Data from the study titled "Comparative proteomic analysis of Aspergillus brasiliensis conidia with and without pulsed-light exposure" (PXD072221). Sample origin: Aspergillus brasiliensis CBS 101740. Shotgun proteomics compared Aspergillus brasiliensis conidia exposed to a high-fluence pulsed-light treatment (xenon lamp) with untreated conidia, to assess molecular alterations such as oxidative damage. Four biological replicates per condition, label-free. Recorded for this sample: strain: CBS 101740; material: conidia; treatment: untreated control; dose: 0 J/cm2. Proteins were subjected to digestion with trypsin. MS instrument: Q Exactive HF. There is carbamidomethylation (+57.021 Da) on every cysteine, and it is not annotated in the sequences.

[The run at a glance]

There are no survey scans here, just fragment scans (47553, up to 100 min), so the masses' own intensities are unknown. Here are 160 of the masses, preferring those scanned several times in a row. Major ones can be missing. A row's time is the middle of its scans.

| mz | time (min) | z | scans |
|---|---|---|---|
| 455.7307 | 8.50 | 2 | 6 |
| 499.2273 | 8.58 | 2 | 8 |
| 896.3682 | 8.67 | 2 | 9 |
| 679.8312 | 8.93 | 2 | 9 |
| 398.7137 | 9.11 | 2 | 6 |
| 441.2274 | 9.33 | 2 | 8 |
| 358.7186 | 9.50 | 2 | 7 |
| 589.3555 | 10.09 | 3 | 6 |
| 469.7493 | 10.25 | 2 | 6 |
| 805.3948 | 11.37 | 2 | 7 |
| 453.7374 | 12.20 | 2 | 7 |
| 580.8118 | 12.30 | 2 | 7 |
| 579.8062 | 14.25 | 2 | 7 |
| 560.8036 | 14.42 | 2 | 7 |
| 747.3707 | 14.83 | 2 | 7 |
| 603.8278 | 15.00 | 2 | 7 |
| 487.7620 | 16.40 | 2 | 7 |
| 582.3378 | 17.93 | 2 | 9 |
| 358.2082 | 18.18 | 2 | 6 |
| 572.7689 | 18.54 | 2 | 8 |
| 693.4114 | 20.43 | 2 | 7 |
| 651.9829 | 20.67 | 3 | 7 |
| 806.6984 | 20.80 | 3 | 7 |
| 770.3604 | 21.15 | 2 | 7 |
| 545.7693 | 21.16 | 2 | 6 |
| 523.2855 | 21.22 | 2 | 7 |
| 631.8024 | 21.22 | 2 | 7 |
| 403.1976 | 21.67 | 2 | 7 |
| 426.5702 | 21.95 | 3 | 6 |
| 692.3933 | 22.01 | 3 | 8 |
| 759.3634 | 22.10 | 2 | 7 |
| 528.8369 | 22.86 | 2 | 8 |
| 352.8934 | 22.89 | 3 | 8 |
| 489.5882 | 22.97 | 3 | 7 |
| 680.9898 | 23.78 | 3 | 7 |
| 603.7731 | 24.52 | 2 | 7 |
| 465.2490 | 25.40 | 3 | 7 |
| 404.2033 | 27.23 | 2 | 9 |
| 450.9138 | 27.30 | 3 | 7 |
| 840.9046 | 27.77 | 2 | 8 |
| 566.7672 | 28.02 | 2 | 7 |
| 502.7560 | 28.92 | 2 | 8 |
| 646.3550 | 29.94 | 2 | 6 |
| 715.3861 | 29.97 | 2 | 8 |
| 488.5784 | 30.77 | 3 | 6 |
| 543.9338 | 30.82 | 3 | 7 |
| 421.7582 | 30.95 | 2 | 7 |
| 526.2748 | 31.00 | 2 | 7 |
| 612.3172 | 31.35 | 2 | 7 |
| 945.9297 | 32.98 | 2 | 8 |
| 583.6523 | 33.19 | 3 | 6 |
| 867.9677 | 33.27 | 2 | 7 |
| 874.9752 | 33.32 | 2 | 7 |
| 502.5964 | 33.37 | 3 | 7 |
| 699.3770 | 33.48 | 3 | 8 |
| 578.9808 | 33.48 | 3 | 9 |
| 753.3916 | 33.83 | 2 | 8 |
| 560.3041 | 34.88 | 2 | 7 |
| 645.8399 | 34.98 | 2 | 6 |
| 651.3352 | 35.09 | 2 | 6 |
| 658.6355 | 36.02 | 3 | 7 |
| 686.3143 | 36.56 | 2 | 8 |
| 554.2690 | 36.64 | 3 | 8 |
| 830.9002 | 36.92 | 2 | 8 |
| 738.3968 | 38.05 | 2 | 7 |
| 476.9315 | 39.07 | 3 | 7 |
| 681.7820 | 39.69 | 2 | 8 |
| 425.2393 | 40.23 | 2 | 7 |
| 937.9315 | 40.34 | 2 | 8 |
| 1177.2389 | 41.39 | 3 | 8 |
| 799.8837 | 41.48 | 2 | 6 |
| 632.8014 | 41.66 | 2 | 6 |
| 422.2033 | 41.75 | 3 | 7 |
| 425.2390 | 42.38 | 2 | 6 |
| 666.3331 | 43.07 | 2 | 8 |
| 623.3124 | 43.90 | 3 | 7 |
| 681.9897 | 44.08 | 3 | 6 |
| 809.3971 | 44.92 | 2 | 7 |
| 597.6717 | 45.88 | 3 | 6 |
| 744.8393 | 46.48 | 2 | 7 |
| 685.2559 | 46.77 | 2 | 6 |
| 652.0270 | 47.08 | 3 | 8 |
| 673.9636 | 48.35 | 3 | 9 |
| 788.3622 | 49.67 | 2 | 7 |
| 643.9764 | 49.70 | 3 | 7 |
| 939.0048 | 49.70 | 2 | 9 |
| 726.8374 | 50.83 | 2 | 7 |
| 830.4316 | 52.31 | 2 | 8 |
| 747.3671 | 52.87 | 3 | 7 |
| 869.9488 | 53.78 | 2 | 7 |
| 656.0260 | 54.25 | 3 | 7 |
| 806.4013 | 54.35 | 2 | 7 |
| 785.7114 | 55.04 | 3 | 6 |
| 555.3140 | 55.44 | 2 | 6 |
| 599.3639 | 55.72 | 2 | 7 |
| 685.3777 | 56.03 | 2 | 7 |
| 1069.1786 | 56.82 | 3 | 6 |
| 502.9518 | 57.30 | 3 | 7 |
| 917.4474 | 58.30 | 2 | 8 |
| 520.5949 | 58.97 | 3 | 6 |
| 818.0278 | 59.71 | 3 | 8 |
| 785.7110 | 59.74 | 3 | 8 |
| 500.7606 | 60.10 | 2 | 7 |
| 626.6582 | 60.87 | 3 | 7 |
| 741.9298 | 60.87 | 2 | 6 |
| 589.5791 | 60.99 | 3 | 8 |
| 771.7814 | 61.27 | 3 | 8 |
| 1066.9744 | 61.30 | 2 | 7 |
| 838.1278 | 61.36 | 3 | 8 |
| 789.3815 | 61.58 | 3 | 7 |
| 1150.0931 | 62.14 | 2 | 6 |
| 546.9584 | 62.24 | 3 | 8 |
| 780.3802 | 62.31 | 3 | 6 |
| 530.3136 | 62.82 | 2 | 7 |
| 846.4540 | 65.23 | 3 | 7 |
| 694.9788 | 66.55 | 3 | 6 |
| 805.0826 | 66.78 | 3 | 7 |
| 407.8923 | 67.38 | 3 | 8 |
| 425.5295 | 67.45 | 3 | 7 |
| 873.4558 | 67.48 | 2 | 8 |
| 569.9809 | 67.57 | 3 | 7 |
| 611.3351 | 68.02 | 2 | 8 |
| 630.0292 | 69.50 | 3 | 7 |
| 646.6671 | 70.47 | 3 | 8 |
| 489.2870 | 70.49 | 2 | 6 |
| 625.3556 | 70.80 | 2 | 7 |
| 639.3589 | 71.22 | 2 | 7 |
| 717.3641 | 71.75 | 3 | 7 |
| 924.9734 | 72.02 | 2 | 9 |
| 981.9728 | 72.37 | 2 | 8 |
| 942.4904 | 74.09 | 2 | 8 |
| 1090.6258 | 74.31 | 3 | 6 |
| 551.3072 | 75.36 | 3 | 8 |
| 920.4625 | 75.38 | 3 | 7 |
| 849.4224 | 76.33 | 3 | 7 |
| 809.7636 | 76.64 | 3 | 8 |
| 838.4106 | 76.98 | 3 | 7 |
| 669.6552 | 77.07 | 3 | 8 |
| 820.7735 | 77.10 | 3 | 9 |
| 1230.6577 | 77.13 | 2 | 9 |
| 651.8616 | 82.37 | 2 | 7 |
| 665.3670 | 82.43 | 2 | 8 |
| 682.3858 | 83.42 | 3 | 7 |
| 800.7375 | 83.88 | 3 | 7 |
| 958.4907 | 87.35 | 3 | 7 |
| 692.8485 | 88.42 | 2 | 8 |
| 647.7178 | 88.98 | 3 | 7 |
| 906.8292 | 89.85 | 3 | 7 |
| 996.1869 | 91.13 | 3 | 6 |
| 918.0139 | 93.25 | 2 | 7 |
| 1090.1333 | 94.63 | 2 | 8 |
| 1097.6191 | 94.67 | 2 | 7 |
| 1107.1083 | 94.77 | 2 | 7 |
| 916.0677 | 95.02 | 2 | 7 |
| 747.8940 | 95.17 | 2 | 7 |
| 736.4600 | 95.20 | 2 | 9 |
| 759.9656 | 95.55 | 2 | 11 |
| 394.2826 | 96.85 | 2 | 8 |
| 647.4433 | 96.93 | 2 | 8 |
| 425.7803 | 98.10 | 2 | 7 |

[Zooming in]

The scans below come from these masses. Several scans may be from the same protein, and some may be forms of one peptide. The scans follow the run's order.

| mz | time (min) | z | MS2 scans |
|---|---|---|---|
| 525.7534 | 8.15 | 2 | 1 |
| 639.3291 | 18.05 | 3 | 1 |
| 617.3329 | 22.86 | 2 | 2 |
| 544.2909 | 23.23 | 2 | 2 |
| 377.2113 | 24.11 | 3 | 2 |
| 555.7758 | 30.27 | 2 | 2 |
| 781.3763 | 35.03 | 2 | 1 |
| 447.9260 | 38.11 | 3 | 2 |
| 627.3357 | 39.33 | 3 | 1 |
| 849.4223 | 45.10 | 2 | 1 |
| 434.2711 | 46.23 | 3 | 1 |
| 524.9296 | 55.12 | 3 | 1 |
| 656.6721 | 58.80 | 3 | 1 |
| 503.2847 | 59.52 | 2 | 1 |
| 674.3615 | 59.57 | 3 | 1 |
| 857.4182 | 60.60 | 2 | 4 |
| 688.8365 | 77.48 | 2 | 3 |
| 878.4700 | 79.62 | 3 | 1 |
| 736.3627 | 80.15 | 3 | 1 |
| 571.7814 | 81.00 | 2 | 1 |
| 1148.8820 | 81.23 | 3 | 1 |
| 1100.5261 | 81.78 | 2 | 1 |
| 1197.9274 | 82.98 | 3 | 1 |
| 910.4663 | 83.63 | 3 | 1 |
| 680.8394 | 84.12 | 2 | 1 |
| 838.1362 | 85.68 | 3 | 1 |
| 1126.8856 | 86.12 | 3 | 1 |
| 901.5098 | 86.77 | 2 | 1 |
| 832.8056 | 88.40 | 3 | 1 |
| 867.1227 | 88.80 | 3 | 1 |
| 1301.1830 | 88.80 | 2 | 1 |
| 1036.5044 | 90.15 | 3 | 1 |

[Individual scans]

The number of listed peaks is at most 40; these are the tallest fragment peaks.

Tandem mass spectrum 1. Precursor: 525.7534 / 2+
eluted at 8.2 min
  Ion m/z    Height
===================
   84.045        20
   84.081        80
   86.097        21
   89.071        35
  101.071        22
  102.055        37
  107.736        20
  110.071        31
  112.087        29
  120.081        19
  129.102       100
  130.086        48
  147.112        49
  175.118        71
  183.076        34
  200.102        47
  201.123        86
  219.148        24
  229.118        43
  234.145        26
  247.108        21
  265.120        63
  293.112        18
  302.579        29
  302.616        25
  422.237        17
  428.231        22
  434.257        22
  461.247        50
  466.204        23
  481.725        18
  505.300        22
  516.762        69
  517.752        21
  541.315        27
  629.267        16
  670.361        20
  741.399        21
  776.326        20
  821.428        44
Assigned peaks:
  147.112 y1 +K
  422.237 y3 +FQ
  200.102 b2 +AQ
  466.204 b4 +EH
  629.267 b5 +Y
  776.326 b6 +F
  129.102 y1-H2O
  130.086 y1-NH3
  481.725 y7-NH3++
  183.076 b2-NH3
  84.045 E-H2O immonium
  84.081 K-NH3 immonium
  101.071 Q immonium
  102.055 E immonium
  110.071 H immonium
  120.081 F immonium
Proposed peptide: AQEHYFQK - fairly confident

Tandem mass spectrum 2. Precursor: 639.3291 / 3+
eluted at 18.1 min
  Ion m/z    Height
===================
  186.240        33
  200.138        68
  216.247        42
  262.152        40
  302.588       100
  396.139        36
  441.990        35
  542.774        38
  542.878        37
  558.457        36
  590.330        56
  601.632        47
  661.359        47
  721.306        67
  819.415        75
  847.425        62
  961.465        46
Assigned peaks:
  262.152 y2 +SR
  590.330 y5 +AKE
  661.359 y6 +A
  847.425 y8 +GE
  961.465 y9 +N
  601.632 y17+++
  819.415 b16-NH3++
Proposed peptide: LGLGKEEEVNGEAAKESR - fairly confident

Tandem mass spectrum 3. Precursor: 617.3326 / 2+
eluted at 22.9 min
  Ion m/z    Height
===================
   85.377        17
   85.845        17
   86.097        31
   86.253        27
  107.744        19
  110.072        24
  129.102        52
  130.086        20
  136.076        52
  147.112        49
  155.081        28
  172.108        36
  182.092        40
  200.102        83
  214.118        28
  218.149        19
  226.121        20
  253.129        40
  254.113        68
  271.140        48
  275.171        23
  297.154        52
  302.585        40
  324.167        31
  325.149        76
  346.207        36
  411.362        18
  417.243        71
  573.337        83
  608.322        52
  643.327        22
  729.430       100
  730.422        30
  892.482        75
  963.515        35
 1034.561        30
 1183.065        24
Assigned peaks:
  147.112 y1 +K
  275.171 y2 +Q
  346.207 y3 +A
  417.243 y4 +A
  573.337 y6 +GV
  729.430 y8 +GV
  892.482 y9 +Y
  963.515 y10 +A
  1034.561 y11 +A
  200.102 b2 +QA
  271.140 b3 +A
  129.102 y1-H2O
  130.086 y1-NH3
  182.092 b2-H2O
  253.129 b3-H2O
  254.113 b3-NH3
  324.167 b4-H2O
  325.149 b4-NH3
  643.327 b7-H2O
  172.108 a2
  608.322 precursor-H2O++
  214.118 internal-AAA
  136.076 Y immonium
Proposed peptide: QAAAYGVGVAAQK - confident

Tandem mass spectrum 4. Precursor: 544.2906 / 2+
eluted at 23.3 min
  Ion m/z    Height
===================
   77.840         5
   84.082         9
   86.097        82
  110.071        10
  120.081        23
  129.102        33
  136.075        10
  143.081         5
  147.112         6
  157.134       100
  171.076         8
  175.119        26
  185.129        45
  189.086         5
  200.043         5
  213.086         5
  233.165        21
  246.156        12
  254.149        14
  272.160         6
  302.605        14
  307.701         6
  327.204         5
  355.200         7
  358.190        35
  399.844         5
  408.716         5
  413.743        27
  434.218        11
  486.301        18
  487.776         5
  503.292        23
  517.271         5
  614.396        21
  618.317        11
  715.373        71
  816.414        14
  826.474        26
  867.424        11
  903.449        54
Assigned peaks:
  175.119 y1 +R
  503.292 y4 +NTI
  618.317 y5 +D
  715.373 y6 +P
  358.190 y6++
  816.414 y7 +T
  408.716 y7++
  903.449 y8 +S
  185.129 b2 +AL
  272.160 b3 +S
  254.149 b3-H2O
  355.200 b4-H2O
  157.134 a2
  171.076 internal-ST-H2O
  189.086 internal-ST
  213.086 internal-PD
  86.097 L/I immonium
Proposed peptide: ALSTPDNTIR - confident

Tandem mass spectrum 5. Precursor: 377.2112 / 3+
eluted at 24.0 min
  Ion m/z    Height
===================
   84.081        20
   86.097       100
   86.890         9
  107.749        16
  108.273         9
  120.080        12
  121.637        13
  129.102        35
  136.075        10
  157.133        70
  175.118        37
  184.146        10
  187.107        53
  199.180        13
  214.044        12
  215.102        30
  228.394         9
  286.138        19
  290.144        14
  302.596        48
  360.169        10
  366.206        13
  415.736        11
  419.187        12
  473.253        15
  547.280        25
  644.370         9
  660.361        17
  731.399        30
Assigned peaks:
  175.118 y1 +R
  290.144 y2 +D
  419.187 y3 +E
  547.280 y4 +K
  660.361 y5 +L
  731.399 y6 +A
  366.206 y6++
  415.736 y7++ +V
  473.253 y8++ +D
  157.133 a2
  187.107 internal-DV-CO
  215.102 internal-DV
  286.138 internal-DVA
  84.081 K-NH3 immonium
  86.097 L/I immonium
Proposed peptide: ALDVALKEDR - confident

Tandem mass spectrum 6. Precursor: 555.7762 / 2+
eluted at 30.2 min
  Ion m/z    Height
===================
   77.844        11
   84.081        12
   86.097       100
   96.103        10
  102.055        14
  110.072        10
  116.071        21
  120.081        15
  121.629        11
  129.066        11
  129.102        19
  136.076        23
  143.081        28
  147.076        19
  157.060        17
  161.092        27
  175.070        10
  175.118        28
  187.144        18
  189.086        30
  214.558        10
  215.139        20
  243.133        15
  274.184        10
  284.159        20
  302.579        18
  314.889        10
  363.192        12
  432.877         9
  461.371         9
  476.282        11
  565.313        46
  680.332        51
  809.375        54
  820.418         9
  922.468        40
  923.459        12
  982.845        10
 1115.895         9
Assigned peaks:
  175.118 y1 +R
  274.184 y2 +V
  565.313 y4 +YQ
  680.332 y5 +D
  809.375 y6 +E
  922.468 y7 +L
  189.086 b2 +ST
  284.159 b3-H2O
  161.092 a2
  187.144 internal-TL-CO
  215.139 internal-TL
  243.133 internal-LE
  86.097 L/I immonium
  102.055 E immonium
  136.076 Y immonium
Proposed peptide: STLEDYQVR - confident

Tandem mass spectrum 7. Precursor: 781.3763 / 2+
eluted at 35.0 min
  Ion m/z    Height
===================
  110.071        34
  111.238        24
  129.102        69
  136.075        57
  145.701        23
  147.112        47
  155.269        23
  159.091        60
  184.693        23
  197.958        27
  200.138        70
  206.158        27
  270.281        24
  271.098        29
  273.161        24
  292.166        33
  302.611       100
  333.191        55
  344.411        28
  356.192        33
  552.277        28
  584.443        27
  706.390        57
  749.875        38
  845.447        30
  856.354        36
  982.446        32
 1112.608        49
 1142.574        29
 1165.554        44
Assigned peaks:
  147.112 y1 +K
  333.191 y2 +W
  706.390 y5 +PYL
  356.192 b3 +NLQ
  856.354 b7
  129.102 y1-H2O
  1165.554 b10-CH4SO
  200.138 a2
  110.071 H immonium
  136.075 Y immonium
  159.091 W immonium
Proposed peptide: NLQSHM[+15.9949]EPYLWK - fairly confident

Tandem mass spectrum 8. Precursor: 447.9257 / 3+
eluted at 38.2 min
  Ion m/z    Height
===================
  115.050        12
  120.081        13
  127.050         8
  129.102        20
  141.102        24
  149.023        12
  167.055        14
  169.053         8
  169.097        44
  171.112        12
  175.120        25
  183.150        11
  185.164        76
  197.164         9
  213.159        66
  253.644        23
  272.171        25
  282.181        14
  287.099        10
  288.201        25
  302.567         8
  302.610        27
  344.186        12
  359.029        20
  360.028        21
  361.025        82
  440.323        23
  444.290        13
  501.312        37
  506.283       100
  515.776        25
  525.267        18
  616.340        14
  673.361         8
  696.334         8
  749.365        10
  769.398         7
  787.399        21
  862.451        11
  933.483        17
Assigned peaks:
  175.120 y1 +R
  272.171 y2 +P
  506.283 y4 +PH
  253.644 y4++
  749.365 y6 +QD
  862.451 y7 +L
  933.483 y8 +A
  515.776 y9++ +P
  344.186 y9+++
  213.159 b2 +LV
  185.164 a2
  141.102 internal-PA-CO
  169.097 internal-PA
  282.181 internal-PAL
  525.267 internal-PALQD
Proposed peptide: LVVPALQDPHPR - confident

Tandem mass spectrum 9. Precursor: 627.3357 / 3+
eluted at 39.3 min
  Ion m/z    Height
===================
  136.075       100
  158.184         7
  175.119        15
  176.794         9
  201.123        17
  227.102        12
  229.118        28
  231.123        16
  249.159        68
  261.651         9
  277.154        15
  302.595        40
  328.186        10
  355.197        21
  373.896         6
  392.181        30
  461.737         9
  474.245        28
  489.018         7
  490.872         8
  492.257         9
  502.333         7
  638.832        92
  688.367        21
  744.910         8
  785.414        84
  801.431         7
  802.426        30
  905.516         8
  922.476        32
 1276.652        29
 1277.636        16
Assigned peaks:
  175.119 y1 +R
  688.367 y6
  785.414 y7 +P
  922.476 y8 +H
  461.737 y8++
  1276.652 y11 +PEK
  638.832 y11++
  744.910 y13++ +LV
  802.426 y14++ +D
  277.154 b2 +YL
  392.181 b3 +D
  249.159 a2
  201.123 internal-LD-CO
  227.102 internal-PE
  229.118 internal-LD
  328.186 internal-DLV
  355.197 internal-PEK
  492.257 internal-PEKH
  136.075 Y immonium
Proposed peptide: YLDLVPEKHPEAEIAR - fairly confident

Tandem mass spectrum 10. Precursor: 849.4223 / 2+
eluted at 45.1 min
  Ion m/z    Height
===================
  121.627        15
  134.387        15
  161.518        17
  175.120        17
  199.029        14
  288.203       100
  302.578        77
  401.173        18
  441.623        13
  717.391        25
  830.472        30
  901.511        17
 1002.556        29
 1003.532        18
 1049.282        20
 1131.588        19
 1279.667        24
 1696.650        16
Assigned peaks:
  175.120 y1 +R
  288.203 y2 +L
  717.391 y6
  830.472 y7 +L
  901.511 y8 +A
  1002.556 y9 +T
  1131.588 y10 +E
Proposed peptide: STETFETALKEGDLR selected as M+1 - confident

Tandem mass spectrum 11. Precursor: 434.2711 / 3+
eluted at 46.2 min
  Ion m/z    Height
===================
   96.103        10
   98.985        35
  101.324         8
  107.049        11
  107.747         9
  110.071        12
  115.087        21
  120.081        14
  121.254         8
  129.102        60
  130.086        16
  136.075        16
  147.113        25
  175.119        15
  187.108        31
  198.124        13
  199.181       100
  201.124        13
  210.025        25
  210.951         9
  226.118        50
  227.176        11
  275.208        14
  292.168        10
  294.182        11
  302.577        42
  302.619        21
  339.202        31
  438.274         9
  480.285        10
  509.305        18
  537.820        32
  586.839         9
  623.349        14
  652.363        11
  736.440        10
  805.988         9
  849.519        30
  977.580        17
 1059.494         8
Assigned peaks:
  147.113 y1 +K
  275.208 y2 +K
  438.274 y3 +Y
  509.305 y4 +A
  623.349 y5 +N
  736.440 y6 +L
  849.519 y7 +L
  977.580 y8 +Q
  537.820 y9++ +P
  227.176 b2 +LI
  129.102 y1-H2O
  130.086 y1-NH3
  199.181 a2
  339.202 internal-IPQ
  136.075 Y immonium
Proposed peptide: LIPQLLNAYKK - confident

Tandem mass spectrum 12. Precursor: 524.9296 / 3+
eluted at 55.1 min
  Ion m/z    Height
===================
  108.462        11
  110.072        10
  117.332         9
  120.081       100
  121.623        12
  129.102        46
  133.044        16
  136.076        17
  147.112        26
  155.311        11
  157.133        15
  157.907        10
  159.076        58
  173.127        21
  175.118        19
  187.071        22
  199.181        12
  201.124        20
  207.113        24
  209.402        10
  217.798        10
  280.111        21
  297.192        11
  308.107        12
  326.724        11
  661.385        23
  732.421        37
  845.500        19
Assigned peaks:
  147.112 y1 +K
  661.385 y6
  732.421 y7 +A
  845.500 y8 +L
  187.071 b2 +DA
  129.102 y1-H2O
  159.076 a2
  280.111 internal-FC-CO
  308.107 internal-FC
  120.081 F immonium
  133.044 C(cam) immonium
Proposed peptide: DASFCFLAGSKLEK - fairly confident

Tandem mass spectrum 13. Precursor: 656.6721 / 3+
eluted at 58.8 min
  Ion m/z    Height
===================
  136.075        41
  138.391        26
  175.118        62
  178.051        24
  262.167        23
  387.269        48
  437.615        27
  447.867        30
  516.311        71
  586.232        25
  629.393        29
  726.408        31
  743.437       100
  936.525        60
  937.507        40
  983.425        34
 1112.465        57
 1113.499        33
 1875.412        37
Assigned peaks:
  175.118 y1 +R
  387.269 y3 +IV
  516.311 y4 +E
  629.393 y5 +I
  743.437 y6 +N
  983.425 b9
  1112.465 b10 +E
  726.408 y6-NH3
Proposed peptide: SSLSHQDLDELNIEIVR - fairly confident

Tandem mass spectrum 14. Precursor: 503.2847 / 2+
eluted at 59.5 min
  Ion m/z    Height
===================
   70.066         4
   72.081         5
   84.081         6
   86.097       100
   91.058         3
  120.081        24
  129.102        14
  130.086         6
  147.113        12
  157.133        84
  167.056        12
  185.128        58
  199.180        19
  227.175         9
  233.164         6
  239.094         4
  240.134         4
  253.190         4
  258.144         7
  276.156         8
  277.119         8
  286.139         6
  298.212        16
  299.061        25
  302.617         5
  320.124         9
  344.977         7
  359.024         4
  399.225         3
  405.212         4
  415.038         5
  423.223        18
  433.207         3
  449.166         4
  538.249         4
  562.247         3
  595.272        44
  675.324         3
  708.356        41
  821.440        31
Assigned peaks:
  147.113 y1 +K
  276.156 y2 +E
  423.223 y3 +F
  538.249 y4 +D
  595.272 y5 +G
  708.356 y6 +L
  821.440 y7 +L
  185.128 b2 +AL
  298.212 b3 +L
  129.102 y1-H2O
  130.086 y1-NH3
  258.144 y2-H2O
  405.212 y3-H2O
  157.133 a2
  199.180 internal-LL-CO
  227.175 internal-LL
  277.119 internal-FE
  286.139 internal-LGD
  320.124 internal-GDF
  399.225 internal-LLGD
  433.207 internal-LGDF
  449.166 internal-GDFE
  84.081 K-NH3 immonium
  86.097 L/I immonium
  120.081 F immonium
Proposed peptide: ALLLGDFEK - confident

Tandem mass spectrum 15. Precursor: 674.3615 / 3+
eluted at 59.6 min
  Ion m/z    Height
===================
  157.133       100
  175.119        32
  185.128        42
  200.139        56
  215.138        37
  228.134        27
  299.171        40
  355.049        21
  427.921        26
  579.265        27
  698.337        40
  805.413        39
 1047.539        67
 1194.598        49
Assigned peaks:
  175.119 y1 +R
  1047.539 y9
  1194.598 y10 +F
  698.337 y12++ +NS
  805.413 y14++ +TL
  185.128 b2 +AI
  299.171 b3 +N
  157.133 a2
  200.139 internal-IN-CO
  215.138 internal-IT
  228.134 internal-IN
Proposed peptide: AINITLNSFGTELSKQER - fairly confident

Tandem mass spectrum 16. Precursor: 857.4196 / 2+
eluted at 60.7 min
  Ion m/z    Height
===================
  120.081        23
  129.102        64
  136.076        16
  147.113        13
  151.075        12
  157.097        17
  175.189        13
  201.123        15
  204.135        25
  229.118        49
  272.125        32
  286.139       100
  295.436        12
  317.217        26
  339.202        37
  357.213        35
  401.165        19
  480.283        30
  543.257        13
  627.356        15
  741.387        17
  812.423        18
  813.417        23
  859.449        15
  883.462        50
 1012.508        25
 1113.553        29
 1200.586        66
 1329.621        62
Assigned peaks:
  147.113 y1 +K
  204.135 y2 +G
  317.217 y3 +L
  480.283 y4 +Y
  627.356 y5 +F
  741.387 y6 +N
  812.423 y7 +A
  883.462 y8 +A
  1012.508 y9 +E
  1113.553 y10 +T
  1200.586 y11 +S
  1329.621 y12 +E
  229.118 b2 +ID
  286.139 b3 +G
  129.102 y1-H2O
  201.123 a2
  157.097 internal-GV
  272.125 internal-DGV
  401.165 internal-DGVE
  120.081 F immonium
  136.076 Y immonium
Proposed peptide: IDGVESTEAANFYLGK - confident

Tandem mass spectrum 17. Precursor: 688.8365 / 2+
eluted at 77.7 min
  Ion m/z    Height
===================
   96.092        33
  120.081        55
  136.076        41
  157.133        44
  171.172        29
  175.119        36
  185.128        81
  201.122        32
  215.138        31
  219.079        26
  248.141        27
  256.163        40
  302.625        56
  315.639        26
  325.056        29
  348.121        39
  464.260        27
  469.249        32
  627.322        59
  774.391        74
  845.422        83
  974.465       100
Assigned peaks:
  175.119 y1 +R
  469.249 y3 +FF
  627.322 y5 +AS
  774.391 y6 +F
  845.422 y7 +A
  974.465 y8 +E
  185.128 b2 +IA
  256.163 b3 +A
  157.133 a2
  219.079 internal-AM[+15.9949]
  348.121 internal-AM[+15.9949]E
  120.081 F immonium
Proposed peptide: IAAM[+15.9949]EAFASFFR - confident

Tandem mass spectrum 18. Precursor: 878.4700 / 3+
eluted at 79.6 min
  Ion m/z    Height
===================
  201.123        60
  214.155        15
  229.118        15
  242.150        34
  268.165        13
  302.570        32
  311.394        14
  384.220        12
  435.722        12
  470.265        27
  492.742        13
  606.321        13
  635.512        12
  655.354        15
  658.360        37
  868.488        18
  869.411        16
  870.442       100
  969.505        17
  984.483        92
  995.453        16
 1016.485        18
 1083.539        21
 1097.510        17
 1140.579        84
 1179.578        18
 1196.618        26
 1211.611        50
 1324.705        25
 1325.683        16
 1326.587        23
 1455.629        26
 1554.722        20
Assigned peaks:
  658.360 y6
  870.442 y8 +PD
  435.722 y8++
  984.483 y9 +N
  492.742 y9++
  1083.539 y10 +V
  1140.579 y11 +G
  1211.611 y12 +A
  606.321 y12++
  1324.705 y13 +L
  242.150 b2 +QL
  868.488 b9
  1196.618 b12 +AEQ
  1179.578 b12-NH3
  214.155 a2
Proposed peptide: QLVAATGLNAEQILAGVNPDNQAAVR - fairly confident

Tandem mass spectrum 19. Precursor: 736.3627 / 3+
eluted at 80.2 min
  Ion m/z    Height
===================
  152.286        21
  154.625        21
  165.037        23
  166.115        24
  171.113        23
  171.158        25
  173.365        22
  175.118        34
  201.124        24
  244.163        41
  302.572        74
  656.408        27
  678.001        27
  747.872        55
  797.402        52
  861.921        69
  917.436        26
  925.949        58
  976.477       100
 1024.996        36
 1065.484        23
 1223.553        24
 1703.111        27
Assigned peaks:
  175.118 y1 +R
  166.115 y2++ +R
  747.872 y12++
  797.402 y13++ +V
  861.921 y14++ +E
  925.949 y15++ +Q
  976.477 y16++ +T
  1024.996 y17++ +P
  917.436 y15-NH3++
Proposed peptide: GTPTQEVMSEILQFEADRR - fairly confident

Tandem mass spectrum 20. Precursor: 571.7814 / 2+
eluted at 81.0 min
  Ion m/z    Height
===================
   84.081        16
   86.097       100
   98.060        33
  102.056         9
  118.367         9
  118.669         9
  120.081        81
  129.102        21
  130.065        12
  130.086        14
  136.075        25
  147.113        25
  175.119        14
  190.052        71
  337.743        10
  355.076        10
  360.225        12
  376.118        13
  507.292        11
Assigned peaks:
  147.113 y1 +K
  360.225 y3 +NV
  507.292 y4 +F
  190.052 b1 +[+42.0106]-M[+15.9949]
  376.118 b3 +EG
  129.102 y1-H2O
  130.086 y1-NH3
  84.081 K-NH3 immonium
  86.097 L/I immonium
  102.056 E immonium
  120.081 F immonium
Proposed peptide: [+42.0106]-M[+15.9949]EGLFFNVK - confident

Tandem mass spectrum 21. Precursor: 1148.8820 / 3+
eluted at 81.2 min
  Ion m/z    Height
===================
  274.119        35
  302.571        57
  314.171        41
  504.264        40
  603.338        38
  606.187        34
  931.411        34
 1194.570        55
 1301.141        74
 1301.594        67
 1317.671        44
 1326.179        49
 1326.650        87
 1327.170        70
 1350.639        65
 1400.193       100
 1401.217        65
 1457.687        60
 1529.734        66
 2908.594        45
Assigned peaks:
  504.264 y4
  603.338 y5 +V
  1529.734 y13
  1301.141 y21++
  1350.639 y22++ +V
  1400.193 y23++ +V
  1457.687 y24++ +D
  314.171 internal-DVV
Proposed peptide: EVDWDVVVDLYFYRDPEAEENKEVVEEK selected as M+1 - fairly confident

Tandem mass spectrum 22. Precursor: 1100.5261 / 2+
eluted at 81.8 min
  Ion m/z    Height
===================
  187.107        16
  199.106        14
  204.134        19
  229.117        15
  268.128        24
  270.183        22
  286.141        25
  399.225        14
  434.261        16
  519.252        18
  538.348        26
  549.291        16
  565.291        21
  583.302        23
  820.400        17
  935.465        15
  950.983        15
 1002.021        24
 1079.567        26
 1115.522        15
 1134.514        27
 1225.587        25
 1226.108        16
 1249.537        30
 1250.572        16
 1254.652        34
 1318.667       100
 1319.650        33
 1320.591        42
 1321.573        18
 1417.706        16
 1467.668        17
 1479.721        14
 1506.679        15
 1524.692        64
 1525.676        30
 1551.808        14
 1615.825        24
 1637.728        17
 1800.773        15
Assigned peaks:
  434.261 y4
  549.291 y5 +D
  820.400 y8 +EAA
  1134.514 y11 +QAD
  1249.537 y12 +D
  1320.591 y13 +A
  1467.668 y14 +F
  1524.692 y15 +G
  270.183 b3 +GLV
  399.225 b4 +E
  1506.679 y15-H2O
Proposed peptide: GLVEYLGFADQADEAADSLSK selected as M+1 - confident

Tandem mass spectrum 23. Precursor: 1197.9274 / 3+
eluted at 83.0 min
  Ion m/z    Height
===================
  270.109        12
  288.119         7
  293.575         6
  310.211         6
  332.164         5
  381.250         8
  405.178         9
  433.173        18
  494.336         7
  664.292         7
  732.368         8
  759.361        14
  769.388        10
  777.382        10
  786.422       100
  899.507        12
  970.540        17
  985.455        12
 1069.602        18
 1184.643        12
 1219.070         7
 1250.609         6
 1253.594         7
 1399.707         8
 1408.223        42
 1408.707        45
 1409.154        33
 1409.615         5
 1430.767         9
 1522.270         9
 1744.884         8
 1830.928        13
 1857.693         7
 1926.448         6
Assigned peaks:
  786.422 y7
  899.507 y8 +I
  970.540 y9 +A
  1069.602 y10 +V
  1184.643 y11 +D
  1430.767 y13 +FV
  1830.928 y17
  1253.594 y23++
  288.119 b3 +EAS
  664.292 b6 +YVN
  777.382 b7 +I
  769.388 y7-NH3
  1399.707 y26-NH3++
  270.109 b3-H2O
  433.173 b4-H2O
  759.361 b7-H2O
  310.211 internal-IPV
  381.250 internal-PVIA
  494.336 internal-PVIAL
Proposed peptide: EASYVNIPVIALCDTDSPTDFVDVAIPTNNKGR - fairly confident

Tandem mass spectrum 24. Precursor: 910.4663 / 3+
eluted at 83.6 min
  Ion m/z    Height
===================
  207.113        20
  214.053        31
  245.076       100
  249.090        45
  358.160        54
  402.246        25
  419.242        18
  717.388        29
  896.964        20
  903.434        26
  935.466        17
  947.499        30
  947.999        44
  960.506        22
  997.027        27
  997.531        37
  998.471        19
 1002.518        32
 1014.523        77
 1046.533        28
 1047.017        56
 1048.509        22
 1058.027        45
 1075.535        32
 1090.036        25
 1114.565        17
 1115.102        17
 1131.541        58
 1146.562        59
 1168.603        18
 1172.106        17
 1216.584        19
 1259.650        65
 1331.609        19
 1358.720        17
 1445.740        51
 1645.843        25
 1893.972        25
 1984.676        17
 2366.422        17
Assigned peaks:
  402.246 y3 +QVR
  717.388 y6 +LSD
  960.506 y8 +KD
  1075.535 y9 +D
  1146.562 y10 +A
  1259.650 y11 +I
  1358.720 y12 +V
  1445.740 y13 +S
  1645.843 y15 +SI
  896.964 y16++ +F
  1893.972 y17 +T
  947.499 y17++
  997.027 y18++ +V
  249.090 b2 +TM[+15.9949]
  998.471 b18-NH3++
  947.999 y17++ M+1
  997.531 y18++ M+1
Proposed peptide: TM[+15.9949]FNNLVTFSISVIADKDLSDQVR - confident

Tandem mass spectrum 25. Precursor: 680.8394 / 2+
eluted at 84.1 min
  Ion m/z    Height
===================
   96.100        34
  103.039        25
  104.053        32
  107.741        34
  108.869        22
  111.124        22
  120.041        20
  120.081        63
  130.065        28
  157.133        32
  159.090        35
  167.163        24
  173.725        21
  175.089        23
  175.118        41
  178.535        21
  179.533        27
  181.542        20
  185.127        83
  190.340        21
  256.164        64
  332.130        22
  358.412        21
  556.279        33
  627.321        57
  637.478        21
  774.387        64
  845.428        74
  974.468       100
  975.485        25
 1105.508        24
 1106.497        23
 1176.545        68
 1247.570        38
Against scan 17, this peptide measures about 15.99 Da lighter. The peaks in common include scan 17's b2, b3, y1, y5, y6, y7 and y8.
Assigned peaks:
  175.118 y1 +R
  556.279 y4 +SFF
  627.321 y5 +A
  774.387 y6 +F
  845.428 y7 +A
  974.468 y8 +E
  1105.508 y9 +M
  1176.545 y10 +A
  1247.570 y11 +A
  185.127 b2 +IA
  256.164 b3 +A
  157.133 a2
  104.053 M immonium
  120.081 F immonium
Proposed peptide: IAAMEAFASFFR - confident

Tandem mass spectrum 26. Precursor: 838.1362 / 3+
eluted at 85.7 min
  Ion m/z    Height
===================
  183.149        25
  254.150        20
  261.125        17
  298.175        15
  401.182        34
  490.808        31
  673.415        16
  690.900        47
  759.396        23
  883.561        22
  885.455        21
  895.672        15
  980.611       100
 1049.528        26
Assigned peaks:
  673.415 y7
  883.561 y9 +PL
  980.611 y10 +P
  490.808 y10++
  690.900 y14++
  759.396 b7
  254.150 internal-PGV
  261.125 internal-PY
  401.182 internal-PGVM[+15.9949]
Proposed peptide: VLGQDFVPYLPGVM[+15.9949]PPLLTVAAAK - tentative

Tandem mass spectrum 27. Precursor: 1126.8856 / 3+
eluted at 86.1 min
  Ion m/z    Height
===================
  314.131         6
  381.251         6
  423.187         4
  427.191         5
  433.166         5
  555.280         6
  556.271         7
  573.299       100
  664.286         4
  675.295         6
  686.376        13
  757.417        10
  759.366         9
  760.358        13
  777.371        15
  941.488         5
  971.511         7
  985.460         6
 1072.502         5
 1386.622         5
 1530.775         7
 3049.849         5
Against scan 23, the neutral mass is about 213.13 Da lighter. Shared peaks include scan 23's b6 and b7. Moved by the same mass: scan 23's y7 to 573.299 (y5 here), y8 to 686.376 (y6 here), y9 to 757.417 (y7 here), y11 to 971.511 (y9 here).
Assigned peaks:
  573.299 y5
  686.376 y6 +I
  757.417 y7 +A
  971.511 y9 +DV
  1530.775 y14
  664.286 b6
  777.371 b7 +I
  555.280 y5-H2O
  556.271 y5-NH3
  433.166 b4-H2O
  759.366 b7-H2O
  760.358 b7-NH3
  314.131 internal-PTD
  427.191 internal-PTNN
  675.295 internal-PTDFVD
Proposed peptide: EASYVNIPVIALCDTDSPTDFVDVAIPTNNK - tentative

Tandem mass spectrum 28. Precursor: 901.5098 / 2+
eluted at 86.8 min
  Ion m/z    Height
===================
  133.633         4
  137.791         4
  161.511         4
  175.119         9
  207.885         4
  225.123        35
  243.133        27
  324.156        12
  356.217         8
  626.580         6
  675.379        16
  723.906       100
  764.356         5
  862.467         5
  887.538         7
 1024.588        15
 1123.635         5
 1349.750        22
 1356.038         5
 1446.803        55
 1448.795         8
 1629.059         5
Assigned peaks:
  175.119 y1 +R
  1024.588 y9
  1349.750 y12 +PEV
  675.379 y12++
  1446.803 y13 +P
  723.906 y13++
  243.133 b2 +[+42.0106]-SL
  356.217 b3 +L
  225.123 b2-H2O
  324.156 internal-PPE
Proposed peptide: [+42.0106]-SLLPPEVHSALSQLLR - fairly confident

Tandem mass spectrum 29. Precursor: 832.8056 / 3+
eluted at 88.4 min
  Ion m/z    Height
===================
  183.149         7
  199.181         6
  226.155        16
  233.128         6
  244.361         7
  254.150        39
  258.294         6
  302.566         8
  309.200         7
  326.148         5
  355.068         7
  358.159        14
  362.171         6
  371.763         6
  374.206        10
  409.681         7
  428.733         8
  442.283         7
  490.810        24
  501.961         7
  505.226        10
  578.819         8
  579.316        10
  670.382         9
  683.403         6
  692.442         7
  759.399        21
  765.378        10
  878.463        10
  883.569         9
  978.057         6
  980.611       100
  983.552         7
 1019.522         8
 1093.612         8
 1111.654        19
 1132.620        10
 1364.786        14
Assigned peaks:
  883.569 y9
  442.283 y9++
  980.611 y10 +P
  490.810 y10++
  1111.654 y11 +M
  1364.786 y14 +PGV
  759.399 b7
  1019.522 b9 +PY
  1132.620 b10 +L
  983.552 y19-H2O++
  254.150 internal-PGV
  362.171 internal-DFV
  374.206 internal-PYL
Proposed peptide: VLGQDFVPYLPGVMPPLLTVAAAK - fairly confident

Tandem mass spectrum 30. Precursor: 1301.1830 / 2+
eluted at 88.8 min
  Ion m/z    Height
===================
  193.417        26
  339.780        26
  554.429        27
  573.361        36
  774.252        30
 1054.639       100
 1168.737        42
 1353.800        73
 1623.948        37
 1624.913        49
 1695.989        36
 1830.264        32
Assigned peaks:
  573.361 y5
  1054.639 y10
  1353.800 y12 +WI
  1623.948 y15 +GNV
Proposed peptide: TETSEDEIAGNVWISPLLALELAK selected as M+2 - tentative

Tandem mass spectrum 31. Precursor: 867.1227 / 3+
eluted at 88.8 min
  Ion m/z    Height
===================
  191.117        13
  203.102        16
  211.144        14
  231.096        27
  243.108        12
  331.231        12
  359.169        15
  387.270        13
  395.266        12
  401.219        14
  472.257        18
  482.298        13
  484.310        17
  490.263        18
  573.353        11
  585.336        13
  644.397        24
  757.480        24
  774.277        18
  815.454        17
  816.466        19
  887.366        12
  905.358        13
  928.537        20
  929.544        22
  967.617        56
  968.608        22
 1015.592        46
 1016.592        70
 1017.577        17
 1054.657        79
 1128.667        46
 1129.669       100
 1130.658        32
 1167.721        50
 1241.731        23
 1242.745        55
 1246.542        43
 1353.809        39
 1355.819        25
Assigned peaks:
  331.231 y3 +LAK
  573.353 y5 +LE
  644.397 y6 +A
  757.480 y7 +L
  967.617 y9 +PL
  484.310 y9++
  1054.657 y10 +S
  1167.721 y11 +I
  1353.809 y12 +W
  231.096 b2 +TE
  905.358 b8
  1246.542 b12
  1017.577 y19-H2O++
  774.277 b7-H2O
  887.366 b8-H2O
  203.102 a2
  211.144 internal-PL
  243.108 internal-AGN
  395.266 internal-PLLA
Proposed peptide: TETSEDEIAGNVWISPLLALELAK - fairly confident
Probable co-eluting peptide: AFGTLILSIEALDVLR (2+), giving y3 387.270, b5 490.263, y7 815.454, y8 928.537

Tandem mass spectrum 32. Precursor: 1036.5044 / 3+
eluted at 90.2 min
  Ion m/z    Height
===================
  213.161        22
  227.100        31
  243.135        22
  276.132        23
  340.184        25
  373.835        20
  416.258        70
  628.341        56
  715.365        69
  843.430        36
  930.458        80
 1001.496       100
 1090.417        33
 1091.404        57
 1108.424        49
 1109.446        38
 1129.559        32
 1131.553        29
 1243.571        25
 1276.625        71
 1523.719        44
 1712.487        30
Assigned peaks:
  416.258 y4
  628.341 y6 +PD
  715.365 y7 +S
  843.430 y8 +Q
  930.458 y9 +S
  1001.496 y10 +A
  1129.559 y11 +Q
  1276.625 y12 +F
  1108.424 b9
  1090.417 b9-H2O
  1091.404 b9-NH3
  213.161 internal-VL
  227.100 internal-PE
  276.132 internal-FQ
  340.184 internal-PEL
Proposed peptide: QYTDNGDQWPELLGVLFQASQSPDAGLR selected as M+2 - fairly confident

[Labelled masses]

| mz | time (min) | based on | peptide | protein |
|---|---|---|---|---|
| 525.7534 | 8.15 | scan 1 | AQEHYFQK | Protein transport protein SEC31 (A0A1L9UYA8) |
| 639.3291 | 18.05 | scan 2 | LGLGKEEEVNGEAAKESR | Protein transport protein SEC31 (A0A1L9UYA8) |
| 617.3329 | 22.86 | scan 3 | QAAAYGVGVAAQK | Importin N-terminal domain-containing protein (A0A1L9UGB0) |
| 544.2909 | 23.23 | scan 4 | ALSTPDNTIR | Importin N-terminal domain-containing protein (A0A1L9UGB0) |
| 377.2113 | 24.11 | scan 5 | ALDVALKEDR | Protein transport protein SEC31 (A0A1L9UYA8) |
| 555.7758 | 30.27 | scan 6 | STLEDYQVR | Importin N-terminal domain-containing protein (A0A1L9UGB0) |
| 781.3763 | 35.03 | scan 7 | NLQSHM[+15.9949]EPYLWK | RPS0 |
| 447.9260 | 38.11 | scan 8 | LVVPALQDPHPR | Importin N-terminal domain-containing protein (A0A1L9UGB0) |
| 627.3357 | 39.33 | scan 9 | YLDLVPEKHPEAEIAR | Protein transport protein SEC31 (A0A1L9UYA8) |
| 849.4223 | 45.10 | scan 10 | STETFETALKEGDLR selected as M+1 | Protein transport protein SEC31 (A0A1L9UYA8) |
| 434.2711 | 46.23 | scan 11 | LIPQLLNAYKK | Importin N-terminal domain-containing protein (A0A1L9UGB0) |
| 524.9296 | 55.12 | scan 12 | DASFCFLAGSKLEK | Protein transport protein SEC31 (A0A1L9UYA8) |
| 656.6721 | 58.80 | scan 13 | SSLSHQDLDELNIEIVR | V-type proton ATPase subunit (A0A1L9UW14) |
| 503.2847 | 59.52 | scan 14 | ALLLGDFEK | Protein transport protein SEC31 (A0A1L9UYA8) |
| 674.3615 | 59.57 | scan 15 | AINITLNSFGTELSKQER | V-type proton ATPase subunit (A0A1L9UW14) |
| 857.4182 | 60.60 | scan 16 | IDGVESTEAANFYLGK | Ribosomal protein L35Ae (A0A1L9UVP2) |
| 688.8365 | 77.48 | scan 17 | IAAM[+15.9949]EAFASFFR | Importin N-terminal domain-containing protein (A0A1L9UGB0) |
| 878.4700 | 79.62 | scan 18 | QLVAATGLNAEQILAGVNPDNQAAVR | Importin N-terminal domain-containing protein (A0A1L9UGB0) |
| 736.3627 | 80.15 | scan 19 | GTPTQEVMSEILQFEADRR | V-type proton ATPase subunit (A0A1L9UW14) |
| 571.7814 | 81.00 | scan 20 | [+42.0106]-M[+15.9949]EGLFFNVK | V-type proton ATPase subunit (A0A1L9UW14) |
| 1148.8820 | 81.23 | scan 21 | EVDWDVVVDLYFYRDPEAEENKEVVEEK selected as M+1 | RPS0 |
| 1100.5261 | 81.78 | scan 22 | GLVEYLGFADQADEAADSLSK selected as M+1 | Protein transport protein SEC31 (A0A1L9UYA8) |
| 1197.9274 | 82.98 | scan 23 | EASYVNIPVIALCDTDSPTDFVDVAIPTNNKGR | RPS0 |
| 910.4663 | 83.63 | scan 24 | TM[+15.9949]FNNLVTFSISVIADKDLSDQVR | Importin N-terminal domain-containing protein (A0A1L9UGB0) |
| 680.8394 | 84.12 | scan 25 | IAAMEAFASFFR | Importin N-terminal domain-containing protein (A0A1L9UGB0) |
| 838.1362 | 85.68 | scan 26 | VLGQDFVPYLPGVM[+15.9949]PPLLTVAAAK (uncertain) | Importin N-terminal domain-containing protein (A0A1L9UGB0), if the peptide is right |
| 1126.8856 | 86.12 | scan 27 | EASYVNIPVIALCDTDSPTDFVDVAIPTNNK (uncertain) | RPS0, if the peptide is right |
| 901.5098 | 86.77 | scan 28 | [+42.0106]-SLLPPEVHSALSQLLR | Importin N-terminal domain-containing protein (A0A1L9UGB0) |
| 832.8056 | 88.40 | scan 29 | VLGQDFVPYLPGVMPPLLTVAAAK | Importin N-terminal domain-containing protein (A0A1L9UGB0) |
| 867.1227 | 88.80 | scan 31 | TETSEDEIAGNVWISPLLALELAK | Cell pattern formation-associated protein stuA (A0A1L9UG18) |
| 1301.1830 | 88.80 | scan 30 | TETSEDEIAGNVWISPLLALELAK selected as M+2 (uncertain) | Cell pattern formation-associated protein stuA (A0A1L9UG18), if the peptide is right |
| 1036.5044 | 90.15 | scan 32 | QYTDNGDQWPELLGVLFQASQSPDAGLR selected as M+2 | Importin N-terminal domain-containing protein (A0A1L9UGB0) |

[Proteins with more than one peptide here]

- Scans 1, 2, 5, 9, 10, 12, 14 and 22: 8 peptides of Protein transport protein SEC31 (ASPBRDRAFT_39048, A0A1L9UYA8). These scans cover residues 418-432, 465-503, 559-577, 596-603, 676-689 and 777-792 of its 1269 residues.
- Scans 3, 4, 6, 8, 11, 17, 18, 24, 25, 28, 29 and 32: 11 peptides of Importin N-terminal domain-containing protein (ASPBRDRAFT_56481, A0A1L9UGB0). These scans cover residues 2-27, 131-158, 197-208, 261-284, 415-426, 615-638, 728-738, 804-812, 927-939 and 1066-1091 of its 1095 residues. Scan 26 may belong here too.
- Scans 7, 21 and 23: 3 peptides of Small ribosomal subunit protein uS2 (RPS0, A0A1L9UW38). These scans cover residues 31-42, 138-170 and 195-222 of its 298 residues. Scan 27 may belong here too.
- Scans 13, 15, 19 and 20: 4 peptides of V-type proton ATPase subunit (ASPBRDRAFT_203601, A0A1L9UW14). These scans cover residues 1-9, 162-178 and 201-237 of its 362 residues.